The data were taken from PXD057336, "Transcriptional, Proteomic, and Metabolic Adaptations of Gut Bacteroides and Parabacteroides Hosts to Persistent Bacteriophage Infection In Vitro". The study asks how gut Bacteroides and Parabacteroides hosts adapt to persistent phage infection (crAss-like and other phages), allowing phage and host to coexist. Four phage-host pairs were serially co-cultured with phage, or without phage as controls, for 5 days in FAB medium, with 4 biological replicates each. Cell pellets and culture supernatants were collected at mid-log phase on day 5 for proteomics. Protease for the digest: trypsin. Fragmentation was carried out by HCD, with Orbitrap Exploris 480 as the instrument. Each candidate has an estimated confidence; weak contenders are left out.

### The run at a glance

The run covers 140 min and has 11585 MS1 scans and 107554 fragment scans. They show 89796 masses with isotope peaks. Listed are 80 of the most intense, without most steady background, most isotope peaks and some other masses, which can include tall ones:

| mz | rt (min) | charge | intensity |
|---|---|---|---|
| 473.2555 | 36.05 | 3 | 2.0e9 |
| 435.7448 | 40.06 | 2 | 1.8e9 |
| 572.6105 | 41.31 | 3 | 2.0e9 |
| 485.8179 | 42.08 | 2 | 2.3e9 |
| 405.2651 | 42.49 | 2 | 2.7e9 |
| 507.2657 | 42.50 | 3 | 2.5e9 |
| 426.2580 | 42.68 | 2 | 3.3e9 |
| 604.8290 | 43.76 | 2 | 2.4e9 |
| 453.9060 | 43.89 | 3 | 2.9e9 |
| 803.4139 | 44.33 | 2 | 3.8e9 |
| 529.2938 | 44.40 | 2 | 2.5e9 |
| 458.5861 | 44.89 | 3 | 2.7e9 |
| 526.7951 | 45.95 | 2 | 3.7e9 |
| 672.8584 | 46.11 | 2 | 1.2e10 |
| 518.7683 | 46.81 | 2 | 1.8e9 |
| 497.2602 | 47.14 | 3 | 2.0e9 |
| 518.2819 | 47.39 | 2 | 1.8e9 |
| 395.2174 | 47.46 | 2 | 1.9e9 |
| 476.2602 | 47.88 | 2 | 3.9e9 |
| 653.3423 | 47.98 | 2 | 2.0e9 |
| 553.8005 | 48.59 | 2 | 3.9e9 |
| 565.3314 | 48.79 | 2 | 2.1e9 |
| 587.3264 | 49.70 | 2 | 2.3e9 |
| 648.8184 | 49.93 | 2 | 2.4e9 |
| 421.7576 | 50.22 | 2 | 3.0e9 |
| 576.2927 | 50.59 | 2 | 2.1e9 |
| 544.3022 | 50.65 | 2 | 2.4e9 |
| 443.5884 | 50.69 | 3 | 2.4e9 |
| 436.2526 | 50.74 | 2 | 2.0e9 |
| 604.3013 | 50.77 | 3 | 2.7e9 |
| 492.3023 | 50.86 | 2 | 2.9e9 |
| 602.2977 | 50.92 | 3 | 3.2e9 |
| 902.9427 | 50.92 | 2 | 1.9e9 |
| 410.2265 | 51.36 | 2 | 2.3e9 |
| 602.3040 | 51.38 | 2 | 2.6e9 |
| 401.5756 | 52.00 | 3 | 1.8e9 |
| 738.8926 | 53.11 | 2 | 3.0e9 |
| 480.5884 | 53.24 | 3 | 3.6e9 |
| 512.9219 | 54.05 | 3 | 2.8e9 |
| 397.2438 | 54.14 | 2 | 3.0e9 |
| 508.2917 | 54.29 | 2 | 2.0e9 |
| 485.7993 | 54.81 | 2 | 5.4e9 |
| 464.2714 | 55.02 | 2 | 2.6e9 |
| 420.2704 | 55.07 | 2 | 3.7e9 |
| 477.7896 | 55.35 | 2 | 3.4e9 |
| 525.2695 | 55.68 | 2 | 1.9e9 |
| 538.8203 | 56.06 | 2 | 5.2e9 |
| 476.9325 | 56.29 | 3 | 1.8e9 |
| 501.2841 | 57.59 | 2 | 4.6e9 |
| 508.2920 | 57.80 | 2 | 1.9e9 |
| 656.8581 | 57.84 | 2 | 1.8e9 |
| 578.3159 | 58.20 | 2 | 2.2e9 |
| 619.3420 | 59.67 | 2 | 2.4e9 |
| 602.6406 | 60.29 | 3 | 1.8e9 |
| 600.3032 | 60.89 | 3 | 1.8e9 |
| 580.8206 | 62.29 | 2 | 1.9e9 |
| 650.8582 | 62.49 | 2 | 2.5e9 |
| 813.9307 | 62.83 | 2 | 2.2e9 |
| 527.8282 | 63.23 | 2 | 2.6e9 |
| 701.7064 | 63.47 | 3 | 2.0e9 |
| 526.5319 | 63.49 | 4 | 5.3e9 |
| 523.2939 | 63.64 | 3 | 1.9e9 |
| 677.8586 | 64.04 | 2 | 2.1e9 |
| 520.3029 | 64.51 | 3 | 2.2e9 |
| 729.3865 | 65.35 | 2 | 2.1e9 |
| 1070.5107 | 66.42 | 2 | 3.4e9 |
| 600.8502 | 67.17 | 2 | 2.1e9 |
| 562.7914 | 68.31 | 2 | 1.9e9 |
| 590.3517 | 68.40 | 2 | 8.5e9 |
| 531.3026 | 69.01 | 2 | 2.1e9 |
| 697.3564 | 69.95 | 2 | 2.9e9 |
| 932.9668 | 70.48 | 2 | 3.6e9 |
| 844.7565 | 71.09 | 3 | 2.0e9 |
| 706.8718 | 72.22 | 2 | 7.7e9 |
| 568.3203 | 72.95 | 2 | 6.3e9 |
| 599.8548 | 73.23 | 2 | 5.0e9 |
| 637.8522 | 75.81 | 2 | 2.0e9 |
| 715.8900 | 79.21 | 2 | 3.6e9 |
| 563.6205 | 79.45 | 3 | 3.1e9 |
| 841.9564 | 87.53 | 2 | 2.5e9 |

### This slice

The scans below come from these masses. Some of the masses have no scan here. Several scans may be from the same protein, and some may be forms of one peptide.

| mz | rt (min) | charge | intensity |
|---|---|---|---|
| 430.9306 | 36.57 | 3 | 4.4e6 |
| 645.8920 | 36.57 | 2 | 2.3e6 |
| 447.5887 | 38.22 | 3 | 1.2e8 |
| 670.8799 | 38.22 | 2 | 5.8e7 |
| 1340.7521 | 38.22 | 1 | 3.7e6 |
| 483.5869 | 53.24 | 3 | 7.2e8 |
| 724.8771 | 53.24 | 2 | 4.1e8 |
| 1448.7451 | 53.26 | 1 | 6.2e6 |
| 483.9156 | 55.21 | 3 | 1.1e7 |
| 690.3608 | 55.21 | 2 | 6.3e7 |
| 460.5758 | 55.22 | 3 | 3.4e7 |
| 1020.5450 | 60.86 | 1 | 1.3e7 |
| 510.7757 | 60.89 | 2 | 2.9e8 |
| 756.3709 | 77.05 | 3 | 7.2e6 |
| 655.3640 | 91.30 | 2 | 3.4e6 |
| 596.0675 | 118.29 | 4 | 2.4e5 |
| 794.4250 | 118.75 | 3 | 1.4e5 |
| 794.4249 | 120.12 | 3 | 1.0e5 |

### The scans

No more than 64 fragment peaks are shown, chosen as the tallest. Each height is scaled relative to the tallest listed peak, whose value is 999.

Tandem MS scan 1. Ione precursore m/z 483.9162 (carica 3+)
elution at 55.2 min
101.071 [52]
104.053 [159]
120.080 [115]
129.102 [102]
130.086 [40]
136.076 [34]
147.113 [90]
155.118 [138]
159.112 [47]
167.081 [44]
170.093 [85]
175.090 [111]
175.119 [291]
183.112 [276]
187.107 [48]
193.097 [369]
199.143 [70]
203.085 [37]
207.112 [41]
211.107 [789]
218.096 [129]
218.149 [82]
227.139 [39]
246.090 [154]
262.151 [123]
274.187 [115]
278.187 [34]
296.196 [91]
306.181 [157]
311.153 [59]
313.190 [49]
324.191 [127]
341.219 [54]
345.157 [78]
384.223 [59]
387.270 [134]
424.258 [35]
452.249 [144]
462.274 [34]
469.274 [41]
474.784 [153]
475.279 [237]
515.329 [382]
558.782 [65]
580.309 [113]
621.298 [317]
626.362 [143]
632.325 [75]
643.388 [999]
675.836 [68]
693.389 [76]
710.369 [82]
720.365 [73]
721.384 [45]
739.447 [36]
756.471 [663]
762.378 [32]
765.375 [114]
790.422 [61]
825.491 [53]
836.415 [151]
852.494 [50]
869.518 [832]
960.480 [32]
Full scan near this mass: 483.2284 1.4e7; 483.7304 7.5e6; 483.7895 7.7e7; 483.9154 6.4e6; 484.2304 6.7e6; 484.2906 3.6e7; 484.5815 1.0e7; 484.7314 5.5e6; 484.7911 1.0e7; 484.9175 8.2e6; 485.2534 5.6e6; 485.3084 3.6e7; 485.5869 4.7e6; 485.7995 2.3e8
Leading candidate: VSFGVDQIRDN[Deamidated]AK
P(correct): 55%
Could also be: VSFGVDQ[Deamidated]IRDNAK (10%)
The peaks do not settle the modification site.
Source protein: Large ribosomal subunit protein uL1 (rplA, A0AAQ0RRW4, Bacteroides intestinalis), if the peptide is right
Identified fragments under the best match: Imm-Q at 101.071; Imm-F at 120.080; y1-H2O+ at 129.102; y1-NH3+ at 130.086; y1+ at 147.113; a2+ at 159.112; b2+ at 187.107; y2+ at 218.149; a3+ at 306.181; y10++ at 558.782; y11++ at 632.325; y12++ at 675.836; y8+ at 960.480

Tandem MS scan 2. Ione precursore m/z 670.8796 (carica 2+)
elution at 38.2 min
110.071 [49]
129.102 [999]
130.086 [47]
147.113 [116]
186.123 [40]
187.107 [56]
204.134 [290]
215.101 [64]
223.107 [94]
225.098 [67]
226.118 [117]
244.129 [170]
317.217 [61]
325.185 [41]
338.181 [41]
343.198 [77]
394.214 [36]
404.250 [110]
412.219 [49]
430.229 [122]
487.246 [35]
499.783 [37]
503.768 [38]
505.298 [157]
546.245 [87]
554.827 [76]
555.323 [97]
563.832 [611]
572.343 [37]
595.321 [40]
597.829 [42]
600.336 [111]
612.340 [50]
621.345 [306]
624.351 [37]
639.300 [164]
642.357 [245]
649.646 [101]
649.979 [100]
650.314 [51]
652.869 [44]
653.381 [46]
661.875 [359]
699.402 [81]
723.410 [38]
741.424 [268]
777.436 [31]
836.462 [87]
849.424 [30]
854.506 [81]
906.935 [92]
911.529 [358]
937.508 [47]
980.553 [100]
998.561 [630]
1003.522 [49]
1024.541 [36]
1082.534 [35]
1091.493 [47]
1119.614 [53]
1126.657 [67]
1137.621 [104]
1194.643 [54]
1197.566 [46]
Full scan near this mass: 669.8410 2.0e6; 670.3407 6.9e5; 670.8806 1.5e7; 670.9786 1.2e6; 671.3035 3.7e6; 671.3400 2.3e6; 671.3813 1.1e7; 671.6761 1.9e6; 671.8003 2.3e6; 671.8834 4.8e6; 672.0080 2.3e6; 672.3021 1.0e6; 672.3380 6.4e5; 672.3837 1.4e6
Leading candidate: VDKSGIVHTSIGK
P(correct): 99%
Source protein: Large ribosomal subunit protein uL1 (rplA, A0AAQ0RRW4, Bacteroides intestinalis)
Identified fragments: Imm-H at 110.071; y1-H2O+ at 129.102; y1-NH3+ at 130.086; y1+ at 147.113; y2-H2O+ at 186.123; a2+ at 187.107; y2+ at 204.134; b2+ at 215.101; internal DK at 244.129; y3+ at 317.217; b3-H2O+ at 325.185; internal VHT at 338.181; b3+ at 343.198; y4+ at 404.250; b4-H2O+ at 412.219; b4+ at 430.229; b5+ at 487.246; y10++ at 499.783; b10-H2O++ at 503.768; y5+ at 505.298; y11-H2O++ at 554.827; y11-NH3++ at 555.323; y11++ at 563.832; a6+ at 572.343; b12++ at 597.829; b6+ at 600.336; y12-H2O++ at 612.340; y12++ at 621.345; y6-H2O+ at 624.351; y6+ at 642.357; p-H2O++ at 661.875; b7+ at 699.402; y7-H2O+ at 723.410; y7+ at 741.424; b8+ at 836.462; y8+ at 854.506; y9+ at 911.529; b9+ at 937.508; y10-H2O+ at 980.553; y10+ at 998.561; b10+ at 1024.541; b11-H2O+ at 1119.614; y11+ at 1126.657; b11+ at 1137.621; b12+ at 1194.643

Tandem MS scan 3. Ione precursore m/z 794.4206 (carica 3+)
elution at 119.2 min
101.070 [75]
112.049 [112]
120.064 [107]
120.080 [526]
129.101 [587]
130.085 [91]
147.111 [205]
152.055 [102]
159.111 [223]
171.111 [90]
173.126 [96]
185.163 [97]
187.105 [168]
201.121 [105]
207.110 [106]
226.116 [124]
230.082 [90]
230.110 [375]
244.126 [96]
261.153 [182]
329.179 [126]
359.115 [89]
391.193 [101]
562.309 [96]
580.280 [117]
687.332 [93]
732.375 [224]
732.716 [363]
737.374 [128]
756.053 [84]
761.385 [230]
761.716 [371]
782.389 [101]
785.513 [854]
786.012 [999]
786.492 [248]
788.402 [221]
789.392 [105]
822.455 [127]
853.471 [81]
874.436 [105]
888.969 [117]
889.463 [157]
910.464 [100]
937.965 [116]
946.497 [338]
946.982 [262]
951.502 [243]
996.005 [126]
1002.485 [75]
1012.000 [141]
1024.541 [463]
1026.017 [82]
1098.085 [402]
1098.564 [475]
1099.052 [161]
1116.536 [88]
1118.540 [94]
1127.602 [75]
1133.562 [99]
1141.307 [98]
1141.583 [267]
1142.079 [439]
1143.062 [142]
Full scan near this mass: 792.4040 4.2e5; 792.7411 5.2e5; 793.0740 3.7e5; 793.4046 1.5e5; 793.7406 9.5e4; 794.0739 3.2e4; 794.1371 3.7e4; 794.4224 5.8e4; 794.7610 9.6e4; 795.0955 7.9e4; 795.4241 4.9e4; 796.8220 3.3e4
Leading candidate: VSFGVDQIRDNAKEFISTLNK
P(correct): 99%
Source protein: Large ribosomal subunit protein uL1 (rplA, A0AAQ0RRW4, Bacteroides intestinalis)
Identified fragments: Imm-Q at 101.070; Imm-F at 120.080; y1-H2O+ at 129.101; y1-NH3+ at 130.085; y1+ at 147.111; a2+ at 159.111; b2+ at 187.105; y2-NH3+ at 244.126; y2+ at 261.153; internal AKE at 329.179; b4+ at 391.193; y5+ at 562.309; y19+++ at 732.375; y19+++ iso1 at 732.716; y20+++ at 761.385; y20+++ iso1 at 761.716; p-H2O+++ at 788.402; y7+ at 822.455; y15++ at 888.969; b16++ at 910.464; y16-NH3++ at 937.965; y16++ at 946.497; y8+ at 951.502; b18-NH3++ at 996.005; y18++ at 1024.541; y19++ at 1098.085; y20++ at 1141.583; y20++ iso1 at 1142.079

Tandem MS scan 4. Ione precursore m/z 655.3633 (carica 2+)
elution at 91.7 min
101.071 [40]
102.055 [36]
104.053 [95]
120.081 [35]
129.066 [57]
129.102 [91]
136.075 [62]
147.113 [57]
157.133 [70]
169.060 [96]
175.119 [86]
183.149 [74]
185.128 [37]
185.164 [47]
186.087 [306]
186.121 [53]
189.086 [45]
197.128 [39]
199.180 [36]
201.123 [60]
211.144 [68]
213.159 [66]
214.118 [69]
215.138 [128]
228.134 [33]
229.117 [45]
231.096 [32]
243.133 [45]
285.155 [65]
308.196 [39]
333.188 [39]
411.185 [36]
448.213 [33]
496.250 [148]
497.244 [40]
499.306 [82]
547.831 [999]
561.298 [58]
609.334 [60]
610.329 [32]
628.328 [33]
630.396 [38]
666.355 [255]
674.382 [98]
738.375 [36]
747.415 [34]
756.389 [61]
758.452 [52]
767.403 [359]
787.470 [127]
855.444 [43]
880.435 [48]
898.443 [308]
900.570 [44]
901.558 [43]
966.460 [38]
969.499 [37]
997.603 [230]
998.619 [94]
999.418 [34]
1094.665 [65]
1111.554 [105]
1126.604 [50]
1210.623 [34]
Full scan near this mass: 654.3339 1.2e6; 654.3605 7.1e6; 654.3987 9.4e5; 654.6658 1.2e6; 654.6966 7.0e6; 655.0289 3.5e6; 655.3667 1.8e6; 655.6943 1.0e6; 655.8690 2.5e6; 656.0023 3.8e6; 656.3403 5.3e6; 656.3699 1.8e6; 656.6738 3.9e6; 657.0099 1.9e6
Leading candidate: none found
Several fragments fit a peptide of similar m/z: GQVTELGAVNVMTGIYTGR, charge 3, m/z 656.01; its peaks: y1+ at 175.119; b2+ at 186.087; b3+ at 285.155; y3+ at 333.188; y4+ at 496.250; y5+ at 609.334; b6+ at 628.328; y6+ at 666.355; b8+ at 756.389; y7+ at 767.403; y8+ at 898.443; b10+ at 969.499; y10+ at 1111.554; y11+ at 1210.623

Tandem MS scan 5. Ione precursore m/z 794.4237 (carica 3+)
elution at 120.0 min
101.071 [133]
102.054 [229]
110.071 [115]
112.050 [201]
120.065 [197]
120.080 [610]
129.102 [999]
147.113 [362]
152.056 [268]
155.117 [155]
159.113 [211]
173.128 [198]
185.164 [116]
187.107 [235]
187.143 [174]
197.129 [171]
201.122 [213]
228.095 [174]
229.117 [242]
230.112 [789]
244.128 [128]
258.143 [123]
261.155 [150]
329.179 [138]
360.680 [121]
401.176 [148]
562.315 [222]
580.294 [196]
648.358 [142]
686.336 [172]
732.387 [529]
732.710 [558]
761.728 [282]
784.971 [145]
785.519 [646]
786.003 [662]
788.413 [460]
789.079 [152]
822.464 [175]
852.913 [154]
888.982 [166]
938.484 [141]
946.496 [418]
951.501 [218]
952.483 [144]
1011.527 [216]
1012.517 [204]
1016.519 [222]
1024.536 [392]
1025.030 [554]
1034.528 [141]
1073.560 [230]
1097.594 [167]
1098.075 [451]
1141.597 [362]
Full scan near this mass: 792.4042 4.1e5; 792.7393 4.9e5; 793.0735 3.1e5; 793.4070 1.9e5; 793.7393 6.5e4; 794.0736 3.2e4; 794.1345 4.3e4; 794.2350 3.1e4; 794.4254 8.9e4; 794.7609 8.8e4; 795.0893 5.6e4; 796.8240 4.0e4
Same precursor as scan 3. Shared peaks include scan 3's y7+, y8+, y15++, y16++, y18++, y19++, y19+++ and y20++.
Leading candidate: VSFGVDQIRDNAKEFISTLNK
P(correct): 99%
Source protein: Large ribosomal subunit protein uL1 (rplA, A0AAQ0RRW4, Bacteroides intestinalis)
Identified fragments: Imm-Q at 101.071; Imm-E at 102.054; Imm-F at 120.080; y1-H2O+ at 129.102; y1+ at 147.113; a2+ at 159.113; b2+ at 187.107; y2-NH3+ at 244.128; y2+ at 261.155; internal AKE at 329.179; y5+ at 562.315; y19+++ at 732.387; p-H2O+++ at 788.413; y7+ at 822.464; y15++ at 888.982; y16++ at 946.496; y8+ at 951.501; y18++ at 1024.536; y18++ iso1 at 1025.030; y19++ at 1098.075; y20++ at 1141.597

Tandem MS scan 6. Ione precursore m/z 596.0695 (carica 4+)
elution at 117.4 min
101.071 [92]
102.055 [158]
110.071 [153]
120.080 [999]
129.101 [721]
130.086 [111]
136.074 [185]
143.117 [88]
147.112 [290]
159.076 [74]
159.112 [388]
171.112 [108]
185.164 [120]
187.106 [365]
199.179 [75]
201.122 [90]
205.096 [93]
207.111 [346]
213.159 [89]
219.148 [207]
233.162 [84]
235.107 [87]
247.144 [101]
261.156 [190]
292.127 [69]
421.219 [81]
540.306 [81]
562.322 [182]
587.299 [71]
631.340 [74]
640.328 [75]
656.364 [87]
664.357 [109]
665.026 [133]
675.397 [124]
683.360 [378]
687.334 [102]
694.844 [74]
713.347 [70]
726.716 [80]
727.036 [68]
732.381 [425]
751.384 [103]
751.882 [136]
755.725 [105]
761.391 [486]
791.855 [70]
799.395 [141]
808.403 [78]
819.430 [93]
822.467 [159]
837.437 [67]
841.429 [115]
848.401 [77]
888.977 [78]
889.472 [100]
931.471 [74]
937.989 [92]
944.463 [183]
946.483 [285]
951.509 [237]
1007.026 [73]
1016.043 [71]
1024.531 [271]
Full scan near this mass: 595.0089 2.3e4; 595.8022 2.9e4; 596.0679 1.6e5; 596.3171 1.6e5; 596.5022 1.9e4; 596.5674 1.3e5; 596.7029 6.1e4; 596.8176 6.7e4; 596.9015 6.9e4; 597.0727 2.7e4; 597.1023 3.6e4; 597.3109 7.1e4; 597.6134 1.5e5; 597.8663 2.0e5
Same neutral mass as scan 5, in a different charge state, but 3 min earlier. The peaks in common include that scan's y2+, y5+, y7+, y8+, y15++, y16++, y18++ and y19+++.
Leading candidate: VSFGVDQIRDNAKEFISTLNK
P(correct): 99%
Source protein: Large ribosomal subunit protein uL1 (rplA, A0AAQ0RRW4, Bacteroides intestinalis)
Identified fragments: Imm-Q at 101.071; Imm-E at 102.055; Imm-F at 120.080; y1-H2O+ at 129.101; y1-NH3+ at 130.086; y1+ at 147.112; a2+ at 159.112; b2+ at 187.106; internal IS at 201.122; internal FG at 205.096; internal SF-CO at 207.111; internal SF at 235.107; y2+ at 261.156; internal SFG at 292.127; y9++ at 540.306; y5+ at 562.322; y16+++ at 631.340; y17+++ at 664.357; y6+ at 675.397; y18+++ at 683.360; y19+++ at 732.381; y20+++ at 761.391; y7+ at 822.467; y15++ at 888.977; y15++ iso1 at 889.472; y16-NH3++ at 937.989; y16++ at 946.483; y8+ at 951.509; y18++ at 1024.531

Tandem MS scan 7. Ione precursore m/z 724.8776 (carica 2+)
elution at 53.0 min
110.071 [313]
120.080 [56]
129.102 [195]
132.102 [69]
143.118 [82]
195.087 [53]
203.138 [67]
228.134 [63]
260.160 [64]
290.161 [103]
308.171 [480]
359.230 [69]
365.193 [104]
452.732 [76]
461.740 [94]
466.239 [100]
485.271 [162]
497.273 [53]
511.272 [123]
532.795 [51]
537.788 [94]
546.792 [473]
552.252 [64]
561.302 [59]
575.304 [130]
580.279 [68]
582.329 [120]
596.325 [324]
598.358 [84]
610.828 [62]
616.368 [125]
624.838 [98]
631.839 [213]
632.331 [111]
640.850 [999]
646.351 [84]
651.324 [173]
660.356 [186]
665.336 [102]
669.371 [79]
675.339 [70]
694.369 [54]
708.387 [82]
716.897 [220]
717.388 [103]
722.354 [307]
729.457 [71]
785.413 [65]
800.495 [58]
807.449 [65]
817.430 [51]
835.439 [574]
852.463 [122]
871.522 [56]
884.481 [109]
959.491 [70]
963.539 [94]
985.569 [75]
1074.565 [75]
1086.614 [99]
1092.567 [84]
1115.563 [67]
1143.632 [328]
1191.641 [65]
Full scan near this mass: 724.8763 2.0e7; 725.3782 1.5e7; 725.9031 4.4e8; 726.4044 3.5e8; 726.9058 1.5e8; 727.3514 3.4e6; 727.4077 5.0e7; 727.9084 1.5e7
Leading candidate: VSFGVDQIRDNAK
P(correct): 90%
Source protein: Large ribosomal subunit protein uL1 (rplA, A0AAQ0RRW4, Bacteroides intestinalis)
Identified fragments: Imm-F at 120.080; y1-H2O+ at 129.102; y11++ at 631.839; y12++ at 675.339; y8+ at 959.491; y10+ at 1115.563

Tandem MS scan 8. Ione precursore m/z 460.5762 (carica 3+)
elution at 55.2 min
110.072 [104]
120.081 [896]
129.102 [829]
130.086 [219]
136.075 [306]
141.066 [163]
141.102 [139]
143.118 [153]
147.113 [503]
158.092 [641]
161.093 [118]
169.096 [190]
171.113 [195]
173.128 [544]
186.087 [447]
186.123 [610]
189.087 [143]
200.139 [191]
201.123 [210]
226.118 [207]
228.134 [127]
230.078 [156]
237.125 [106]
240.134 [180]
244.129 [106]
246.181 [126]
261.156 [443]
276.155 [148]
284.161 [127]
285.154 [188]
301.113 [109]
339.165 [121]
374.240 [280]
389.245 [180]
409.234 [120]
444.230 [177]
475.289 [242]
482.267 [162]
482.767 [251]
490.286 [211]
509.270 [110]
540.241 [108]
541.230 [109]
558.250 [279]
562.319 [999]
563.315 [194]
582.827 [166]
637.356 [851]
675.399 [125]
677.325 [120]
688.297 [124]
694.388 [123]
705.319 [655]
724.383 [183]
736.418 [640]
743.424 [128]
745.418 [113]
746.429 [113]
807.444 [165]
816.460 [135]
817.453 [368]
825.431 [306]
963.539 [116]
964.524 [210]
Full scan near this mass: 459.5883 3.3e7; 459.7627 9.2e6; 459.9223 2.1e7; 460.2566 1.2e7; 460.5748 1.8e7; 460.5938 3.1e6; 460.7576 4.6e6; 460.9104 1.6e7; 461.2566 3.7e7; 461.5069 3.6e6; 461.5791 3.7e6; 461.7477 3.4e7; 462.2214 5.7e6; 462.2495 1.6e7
Relative to scan 3, the neutral mass is about 1001.53 Da lighter. The peaks in common include that scan's y1+, y2+ and y5+.
Leading candidate: DNAKEFISTLNK
P(correct): 99%
Source protein: Large ribosomal subunit protein uL1 (rplA, A0AAQ0RRW4, Bacteroides intestinalis)
Identified fragments: Imm-F at 120.081; y1-H2O+ at 129.102; y1-NH3+ at 130.086; y1+ at 147.113; b2+ at 230.078; y2-NH3+ at 244.129; y2+ at 261.156; b3+ at 301.113; y3+ at 374.240; y4+ at 475.289; b5-H2O+ at 540.241; b5-NH3+ at 541.230; b5+ at 558.250; y5+ at 562.319; y6+ at 675.399; a6+ at 677.325; b6-NH3+ at 688.297; b6+ at 705.319

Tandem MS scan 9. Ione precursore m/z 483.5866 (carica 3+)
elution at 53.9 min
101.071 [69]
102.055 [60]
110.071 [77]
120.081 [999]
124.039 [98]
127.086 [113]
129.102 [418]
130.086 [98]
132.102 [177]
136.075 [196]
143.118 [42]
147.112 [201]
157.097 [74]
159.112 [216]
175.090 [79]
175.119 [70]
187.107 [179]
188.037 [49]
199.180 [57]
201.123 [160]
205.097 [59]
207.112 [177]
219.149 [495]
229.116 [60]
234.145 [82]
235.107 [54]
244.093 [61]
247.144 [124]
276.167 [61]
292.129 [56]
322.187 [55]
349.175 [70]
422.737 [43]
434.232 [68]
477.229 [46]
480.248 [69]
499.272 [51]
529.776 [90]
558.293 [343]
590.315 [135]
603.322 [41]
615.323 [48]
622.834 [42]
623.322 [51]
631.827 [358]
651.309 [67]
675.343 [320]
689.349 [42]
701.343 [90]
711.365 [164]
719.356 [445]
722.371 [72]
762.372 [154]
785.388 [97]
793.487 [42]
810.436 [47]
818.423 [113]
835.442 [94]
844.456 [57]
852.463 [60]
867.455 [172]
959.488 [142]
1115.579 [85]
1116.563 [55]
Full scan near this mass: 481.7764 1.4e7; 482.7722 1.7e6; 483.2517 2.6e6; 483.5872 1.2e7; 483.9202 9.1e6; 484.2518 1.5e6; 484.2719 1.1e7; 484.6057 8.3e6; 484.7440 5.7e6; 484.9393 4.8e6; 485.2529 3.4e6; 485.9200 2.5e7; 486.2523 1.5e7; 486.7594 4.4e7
The same neutral mass as scan 7, at another charge. Shared peaks include that scan's y8+, y10+, y11++ and y12++.
Leading candidate: VSFGVDQIRDNAK
P(correct): 99%
Source protein: Large ribosomal subunit protein uL1 (rplA, A0AAQ0RRW4, Bacteroides intestinalis)
Identified fragments: Imm-Q at 101.071; Imm-F at 120.081; y1-H2O+ at 129.102; y1-NH3+ at 130.086; y1+ at 147.112; internal GV at 157.097; a2+ at 159.112; b2+ at 187.107; y2-NH3+ at 201.123; internal FG at 205.097; internal SF-CO at 207.112; internal SF at 235.107; internal DQ at 244.093; internal SFG at 292.129; y7++ at 422.737; y8++ at 480.248; y9++ at 529.776; y10++ at 558.293; y5+ at 603.322; y11++ at 631.827; y12++ at 675.343; y7+ at 844.456; y8+ at 959.488; y10+ at 1115.579

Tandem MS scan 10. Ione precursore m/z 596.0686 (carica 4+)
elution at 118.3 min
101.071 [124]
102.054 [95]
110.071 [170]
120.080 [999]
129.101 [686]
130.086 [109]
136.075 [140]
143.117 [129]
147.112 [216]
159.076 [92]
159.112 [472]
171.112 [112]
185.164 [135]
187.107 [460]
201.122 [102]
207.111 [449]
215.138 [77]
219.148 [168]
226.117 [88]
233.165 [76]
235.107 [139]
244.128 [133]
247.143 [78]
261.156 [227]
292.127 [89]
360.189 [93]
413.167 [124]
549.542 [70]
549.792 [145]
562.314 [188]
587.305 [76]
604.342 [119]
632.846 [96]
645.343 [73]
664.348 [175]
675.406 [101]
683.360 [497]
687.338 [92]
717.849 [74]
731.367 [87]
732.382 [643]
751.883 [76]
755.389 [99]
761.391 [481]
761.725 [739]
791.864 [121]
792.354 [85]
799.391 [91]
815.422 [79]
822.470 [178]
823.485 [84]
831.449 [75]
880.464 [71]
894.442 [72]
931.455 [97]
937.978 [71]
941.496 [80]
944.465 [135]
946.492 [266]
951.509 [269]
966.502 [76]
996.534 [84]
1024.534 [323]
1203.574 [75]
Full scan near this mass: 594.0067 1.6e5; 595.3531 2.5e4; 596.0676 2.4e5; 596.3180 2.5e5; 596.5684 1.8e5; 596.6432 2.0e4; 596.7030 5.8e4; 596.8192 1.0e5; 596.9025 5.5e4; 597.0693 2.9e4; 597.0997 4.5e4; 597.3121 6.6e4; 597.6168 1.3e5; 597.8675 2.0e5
The same precursor as scan 6. The peaks in common include that scan's y7+, y8+, y16++, y17+++, y18++, y18+++, y19+++ and y20+++.
Leading candidate: VSFGVDQIRDNAKEFISTLNK
P(correct): 99%
Source protein: Large ribosomal subunit protein uL1 (rplA, A0AAQ0RRW4, Bacteroides intestinalis)
Identified fragments: Imm-Q at 101.071; Imm-E at 102.054; Imm-F at 120.080; y1-H2O+ at 129.101; y1-NH3+ at 130.086; y1+ at 147.112; a2+ at 159.112; b2+ at 187.107; internal IS at 201.122; internal SF-CO at 207.111; internal TL at 215.138; internal SF at 235.107; y2-NH3+ at 244.128; y2+ at 261.156; internal SFG at 292.127; y19++++ at 549.542; y19++++ iso1 at 549.792; y5+ at 562.314; y11++ at 632.846; y17+++ at 664.348; y6+ at 675.406; y18+++ at 683.360; y19+++ at 732.382; y20+++ at 761.391; y20+++ iso1 at 761.725; y7+ at 822.470; y15-NH3++ at 880.464; y16-NH3++ at 937.978; y16++ at 946.492; y8+ at 951.509; y18++ at 1024.534

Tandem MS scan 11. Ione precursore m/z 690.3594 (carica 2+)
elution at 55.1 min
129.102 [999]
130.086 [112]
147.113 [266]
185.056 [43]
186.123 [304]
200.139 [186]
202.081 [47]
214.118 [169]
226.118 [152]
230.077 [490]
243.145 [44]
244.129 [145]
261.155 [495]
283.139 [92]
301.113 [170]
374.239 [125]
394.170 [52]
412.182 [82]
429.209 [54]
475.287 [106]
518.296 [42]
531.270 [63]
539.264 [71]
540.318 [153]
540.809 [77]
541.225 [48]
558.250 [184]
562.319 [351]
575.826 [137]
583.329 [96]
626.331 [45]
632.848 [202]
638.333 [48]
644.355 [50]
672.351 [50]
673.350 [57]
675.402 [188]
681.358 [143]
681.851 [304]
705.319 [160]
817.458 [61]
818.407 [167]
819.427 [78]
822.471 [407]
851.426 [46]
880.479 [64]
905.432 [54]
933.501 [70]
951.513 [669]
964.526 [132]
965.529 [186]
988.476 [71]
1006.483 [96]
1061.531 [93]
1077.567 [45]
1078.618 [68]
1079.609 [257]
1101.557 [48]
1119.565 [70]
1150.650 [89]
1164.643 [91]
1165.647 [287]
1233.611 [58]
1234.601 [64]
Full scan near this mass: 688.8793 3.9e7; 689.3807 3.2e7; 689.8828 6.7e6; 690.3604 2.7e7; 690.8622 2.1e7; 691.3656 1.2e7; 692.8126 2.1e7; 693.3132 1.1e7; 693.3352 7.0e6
The same neutral mass as scan 8, at another charge and at about the same time. The peaks in common include that scan's b5+, b6+, y1+, y2+, y3+, y4+, y5+ and y6+.
Leading candidate: DNAKEFISTLNK
P(correct): 99%
Source protein: Large ribosomal subunit protein uL1 (rplA, A0AAQ0RRW4, Bacteroides intestinalis)
Identified fragments: y1-H2O+ at 129.102; y1-NH3+ at 130.086; y1+ at 147.113; internal AK at 200.139; a2+ at 202.081; b2+ at 230.077; y2-H2O+ at 243.145; y2-NH3+ at 244.129; y2+ at 261.155; b3+ at 301.113; y3+ at 374.239; b4-NH3+ at 412.182; b4+ at 429.209; y4+ at 475.287; internal KEFI at 518.296; b5-NH3+ at 541.225; b5+ at 558.250; y5+ at 562.319; y10++ at 575.826; y11++ at 632.848; y6+ at 675.402; p-H2O++ at 681.358; p-NH3++ at 681.851; b6+ at 705.319; b7+ at 818.407; y7+ at 822.471; b8+ at 905.432; y8-H2O+ at 933.501; y8+ at 951.513; b9-H2O+ at 988.476; b9+ at 1006.483; y9+ at 1079.609; b10-H2O+ at 1101.557; b10+ at 1119.565; y10+ at 1150.650; b11+ at 1233.611

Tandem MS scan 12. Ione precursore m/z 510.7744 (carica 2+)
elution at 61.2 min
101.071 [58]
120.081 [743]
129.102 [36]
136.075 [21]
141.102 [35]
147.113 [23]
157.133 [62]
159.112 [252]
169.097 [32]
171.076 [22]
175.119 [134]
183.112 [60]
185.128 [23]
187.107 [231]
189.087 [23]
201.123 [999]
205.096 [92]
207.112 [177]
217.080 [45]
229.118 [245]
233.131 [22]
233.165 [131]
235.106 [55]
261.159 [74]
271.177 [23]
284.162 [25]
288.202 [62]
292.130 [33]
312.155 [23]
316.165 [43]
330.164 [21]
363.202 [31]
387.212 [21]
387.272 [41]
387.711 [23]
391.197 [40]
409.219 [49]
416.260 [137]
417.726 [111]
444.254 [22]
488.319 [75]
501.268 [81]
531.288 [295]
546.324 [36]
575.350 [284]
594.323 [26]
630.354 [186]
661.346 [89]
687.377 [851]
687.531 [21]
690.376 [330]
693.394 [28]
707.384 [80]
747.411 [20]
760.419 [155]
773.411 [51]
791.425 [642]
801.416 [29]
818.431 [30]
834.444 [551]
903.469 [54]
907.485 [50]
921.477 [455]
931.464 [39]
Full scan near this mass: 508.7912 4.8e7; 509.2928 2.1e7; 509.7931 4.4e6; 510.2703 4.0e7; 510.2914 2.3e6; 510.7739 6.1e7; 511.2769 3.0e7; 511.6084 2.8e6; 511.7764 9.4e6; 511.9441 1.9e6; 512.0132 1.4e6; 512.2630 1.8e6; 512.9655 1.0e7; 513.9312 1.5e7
Against scan 9, the neutral mass is about 428.20 Da lighter. The peaks in common include scan 9's b2+. Moved by the same mass, divided by the ion's charge: scan 9's y5+ to 175.119 (y1+ here), y7+ to 416.260 (y3+ here), y8+ to 531.288 (y4+ here), y10+ to 687.377 (y6+ here), y11++ to 417.726 (y7++ here).
Leading candidate: VSFGVDQIR
P(correct): 99%
Source protein: Large ribosomal subunit protein uL1 (rplA, A0AAQ0RRW4, Bacteroides intestinalis)
Identified fragments: Imm-Q at 101.071; Imm-F at 120.081; a2+ at 159.112; b2-H2O+ at 169.097; y1+ at 175.119; b2+ at 187.107; internal FG at 205.096; internal SF-CO at 207.112; internal SF at 235.106; y2-NH3+ at 271.177; y2+ at 288.202; internal SFG at 292.130; b3-H2O+ at 316.165; a4+ at 363.202; b4+ at 391.197; y3+ at 416.260; y7++ at 417.726; y4+ at 531.288; y5+ at 630.354; y6+ at 687.377; y7+ at 834.444; y8-H2O+ at 903.469; y8+ at 921.477
Likely co-fragmented peptide: DLTDSTVLR, charge 2, m/z 510.27; its peaks: b2+ at 229.118; b3+ at 330.164; y3+ at 387.272; y4+ at 488.319; y5+ at 575.350; y6+ at 690.376; y7+ at 791.425

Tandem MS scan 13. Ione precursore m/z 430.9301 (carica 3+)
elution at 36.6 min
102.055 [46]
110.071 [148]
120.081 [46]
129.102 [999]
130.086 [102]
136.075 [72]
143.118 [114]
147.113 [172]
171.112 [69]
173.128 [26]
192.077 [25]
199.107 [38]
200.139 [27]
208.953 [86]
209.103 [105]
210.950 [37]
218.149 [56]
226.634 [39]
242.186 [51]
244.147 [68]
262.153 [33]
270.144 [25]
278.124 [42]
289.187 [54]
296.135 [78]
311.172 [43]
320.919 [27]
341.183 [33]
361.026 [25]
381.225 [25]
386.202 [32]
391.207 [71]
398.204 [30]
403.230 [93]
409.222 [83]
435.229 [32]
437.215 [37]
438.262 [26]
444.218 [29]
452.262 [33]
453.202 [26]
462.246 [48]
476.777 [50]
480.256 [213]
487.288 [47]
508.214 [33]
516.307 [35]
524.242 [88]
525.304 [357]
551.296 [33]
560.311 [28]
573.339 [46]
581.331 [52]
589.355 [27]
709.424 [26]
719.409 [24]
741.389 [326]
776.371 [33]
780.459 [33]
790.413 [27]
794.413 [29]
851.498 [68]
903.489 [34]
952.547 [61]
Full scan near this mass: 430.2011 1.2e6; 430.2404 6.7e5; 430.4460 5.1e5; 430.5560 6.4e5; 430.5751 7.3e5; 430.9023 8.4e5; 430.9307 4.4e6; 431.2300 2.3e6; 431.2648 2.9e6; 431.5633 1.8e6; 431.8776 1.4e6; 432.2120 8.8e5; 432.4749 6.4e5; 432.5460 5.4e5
Leading candidate: LKPTAAKGTYIK
P(correct): 99%
Source protein: Large ribosomal subunit protein uL1 (rplA, A0AAQ0RRW4, Bacteroides intestinalis)
Identified fragments: y1-H2O+ at 129.102; y1-NH3+ at 130.086; Imm-Y at 136.075; y1+ at 147.113; b2+ at 242.186; internal PTA at 270.144; internal PTAA at 341.183; y9++ at 476.777; y10++ at 525.304; y5+ at 581.331; y11++ at 589.355; y6+ at 709.424; y7+ at 780.459; y8+ at 851.498; y9+ at 952.547

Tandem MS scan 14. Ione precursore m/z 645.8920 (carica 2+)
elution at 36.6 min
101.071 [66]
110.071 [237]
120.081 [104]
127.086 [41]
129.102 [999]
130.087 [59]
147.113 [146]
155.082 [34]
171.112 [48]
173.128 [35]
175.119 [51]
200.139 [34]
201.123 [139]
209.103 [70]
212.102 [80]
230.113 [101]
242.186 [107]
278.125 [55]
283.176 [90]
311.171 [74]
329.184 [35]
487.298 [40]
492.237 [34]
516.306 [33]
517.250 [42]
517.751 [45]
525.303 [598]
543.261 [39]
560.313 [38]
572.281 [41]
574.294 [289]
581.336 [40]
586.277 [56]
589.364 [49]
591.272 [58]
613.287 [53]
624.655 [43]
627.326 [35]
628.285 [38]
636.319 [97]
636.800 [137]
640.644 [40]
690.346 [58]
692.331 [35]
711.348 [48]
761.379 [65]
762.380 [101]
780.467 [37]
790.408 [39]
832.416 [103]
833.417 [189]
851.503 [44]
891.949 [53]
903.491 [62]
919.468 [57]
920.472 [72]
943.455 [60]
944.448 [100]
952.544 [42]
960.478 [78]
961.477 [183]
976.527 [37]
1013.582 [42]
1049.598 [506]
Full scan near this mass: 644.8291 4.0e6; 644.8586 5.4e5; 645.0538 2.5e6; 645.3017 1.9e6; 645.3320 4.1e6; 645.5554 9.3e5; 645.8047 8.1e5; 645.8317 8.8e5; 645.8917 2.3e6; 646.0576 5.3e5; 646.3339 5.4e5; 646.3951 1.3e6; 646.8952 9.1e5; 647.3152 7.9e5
The same neutral mass as scan 13, in a different charge state and at about the same time. Recurring here: that scan's b2+, y1+, y5+, y7+, y8+, y9+ and y10++.
Leading candidate: LKPTAAKGTYIK
P(correct): 99%
Source protein: Large ribosomal subunit protein uL1 (rplA, A0AAQ0RRW4, Bacteroides intestinalis)
Identified fragments: y1-H2O+ at 129.102; y1-NH3+ at 130.087; y1+ at 147.113; b2+ at 242.186; y10++ at 525.303; y5+ at 581.336; y7+ at 780.467; y8+ at 851.503; y9+ at 952.544; b10-H2O+ at 1013.582; y10+ at 1049.598
Likely co-fragmented peptide: AGTVQAAVNESNK, charge 2, m/z 644.83; its peaks: b3+ at 230.113; b4+ at 329.184; y5+ at 591.272; y6+ at 690.346; y7+ at 761.379; y8+ at 832.416; y9+ at 960.478

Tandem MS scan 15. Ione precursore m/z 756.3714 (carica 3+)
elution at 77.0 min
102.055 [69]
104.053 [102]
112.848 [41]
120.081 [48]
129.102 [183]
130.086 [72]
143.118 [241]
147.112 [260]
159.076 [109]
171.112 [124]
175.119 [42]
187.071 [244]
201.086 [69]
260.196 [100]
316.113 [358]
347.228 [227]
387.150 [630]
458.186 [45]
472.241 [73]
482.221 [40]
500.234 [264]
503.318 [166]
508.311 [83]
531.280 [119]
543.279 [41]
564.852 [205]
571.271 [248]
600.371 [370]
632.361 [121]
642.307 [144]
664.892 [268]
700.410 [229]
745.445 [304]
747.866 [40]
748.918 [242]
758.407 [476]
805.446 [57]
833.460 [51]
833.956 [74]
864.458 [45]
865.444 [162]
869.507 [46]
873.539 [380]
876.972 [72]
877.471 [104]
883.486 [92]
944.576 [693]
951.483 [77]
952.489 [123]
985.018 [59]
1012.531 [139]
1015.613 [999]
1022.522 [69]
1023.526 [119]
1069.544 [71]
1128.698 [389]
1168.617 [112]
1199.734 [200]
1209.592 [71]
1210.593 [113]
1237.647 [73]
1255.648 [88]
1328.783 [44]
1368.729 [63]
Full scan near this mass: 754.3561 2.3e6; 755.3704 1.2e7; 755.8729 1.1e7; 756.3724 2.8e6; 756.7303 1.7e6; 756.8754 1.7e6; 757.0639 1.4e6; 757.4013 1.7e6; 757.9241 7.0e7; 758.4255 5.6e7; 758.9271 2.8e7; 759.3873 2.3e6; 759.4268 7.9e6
Leading candidate: unknown

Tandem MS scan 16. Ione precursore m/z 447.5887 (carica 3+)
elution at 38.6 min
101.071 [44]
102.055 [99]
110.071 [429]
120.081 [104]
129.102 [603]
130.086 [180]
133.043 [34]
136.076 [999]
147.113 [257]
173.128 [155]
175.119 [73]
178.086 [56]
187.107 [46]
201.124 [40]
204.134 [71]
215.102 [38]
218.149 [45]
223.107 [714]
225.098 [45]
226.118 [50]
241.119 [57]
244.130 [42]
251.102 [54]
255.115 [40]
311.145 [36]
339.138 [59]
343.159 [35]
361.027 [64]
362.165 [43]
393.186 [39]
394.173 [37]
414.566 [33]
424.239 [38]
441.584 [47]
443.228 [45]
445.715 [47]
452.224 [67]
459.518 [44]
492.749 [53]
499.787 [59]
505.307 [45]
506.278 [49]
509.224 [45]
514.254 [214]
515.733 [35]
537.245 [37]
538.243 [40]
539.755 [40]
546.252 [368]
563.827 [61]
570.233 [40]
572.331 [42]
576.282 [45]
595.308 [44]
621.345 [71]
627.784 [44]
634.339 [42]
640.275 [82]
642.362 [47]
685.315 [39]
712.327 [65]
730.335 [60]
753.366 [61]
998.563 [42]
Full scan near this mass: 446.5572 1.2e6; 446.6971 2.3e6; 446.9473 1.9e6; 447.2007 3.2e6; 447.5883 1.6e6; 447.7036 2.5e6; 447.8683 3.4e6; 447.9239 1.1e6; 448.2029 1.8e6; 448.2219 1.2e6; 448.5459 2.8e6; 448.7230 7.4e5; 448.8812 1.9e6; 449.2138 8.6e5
The same neutral mass as scan 2, in a different charge state and at about the same time. Shared peaks include that scan's b2+, y1+, y2+, y6+, y10+, y10++, y11++ and y12++.
Leading candidate: VDKSGIVHTSIGK
P(correct): 99%
Source protein: Large ribosomal subunit protein uL1 (rplA, A0AAQ0RRW4, Bacteroides intestinalis)
Identified fragments: Imm-H at 110.071; y1-H2O+ at 129.102; y1-NH3+ at 130.086; y1+ at 147.113; a2+ at 187.107; y2+ at 204.134; b2+ at 215.102; b5++ at 244.130; y12+++ at 414.566; p-H2O+++ at 441.584; y10++ at 499.787; y11++ at 563.827; y12++ at 621.345; y6+ at 642.362; y10+ at 998.563

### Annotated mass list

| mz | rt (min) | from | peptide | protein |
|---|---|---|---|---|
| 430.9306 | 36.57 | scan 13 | LKPTAAKGTYIK | rplA |
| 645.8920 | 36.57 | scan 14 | LKPTAAKGTYIK | rplA |
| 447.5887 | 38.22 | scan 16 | VDKSGIVHTSIGK | rplA |
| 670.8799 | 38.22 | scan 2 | VDKSGIVHTSIGK | rplA |
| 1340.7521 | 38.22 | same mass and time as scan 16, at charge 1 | VDKSGIVHTSIGK | rplA |
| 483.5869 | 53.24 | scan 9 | VSFGVDQIRDNAK | rplA |
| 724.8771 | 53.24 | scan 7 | VSFGVDQIRDNAK | rplA |
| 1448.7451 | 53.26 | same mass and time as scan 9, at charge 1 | VSFGVDQIRDNAK | rplA |
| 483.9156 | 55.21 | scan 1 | VSFGVDQIRDN[Deamidated]AK (uncertain) | rplA, if the peptide is right |
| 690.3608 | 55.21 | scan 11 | DNAKEFISTLNK | rplA |
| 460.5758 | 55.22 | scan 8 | DNAKEFISTLNK | rplA |
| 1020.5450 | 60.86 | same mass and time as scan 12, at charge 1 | VSFGVDQIR | rplA |
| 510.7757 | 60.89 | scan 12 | VSFGVDQIR | rplA |
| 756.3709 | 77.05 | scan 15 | not assigned | - |
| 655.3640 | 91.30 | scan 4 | not assigned | - |
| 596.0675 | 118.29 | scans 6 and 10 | VSFGVDQIRDNAKEFISTLNK | rplA |
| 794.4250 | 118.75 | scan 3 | VSFGVDQIRDNAKEFISTLNK | rplA |
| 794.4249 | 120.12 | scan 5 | VSFGVDQIRDNAKEFISTLNK | rplA |

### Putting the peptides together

- Scans 2, 3, 5, 6, 7, 8, 9, 10, 11, 12, 13, 14 and 16: 6 peptides of Large ribosomal subunit protein uL1 (rplA, A0AAQ0RRW4, Bacteroides intestinalis). These scans cover residues 165-210 of its 232 residues. Scan 1 may belong here too.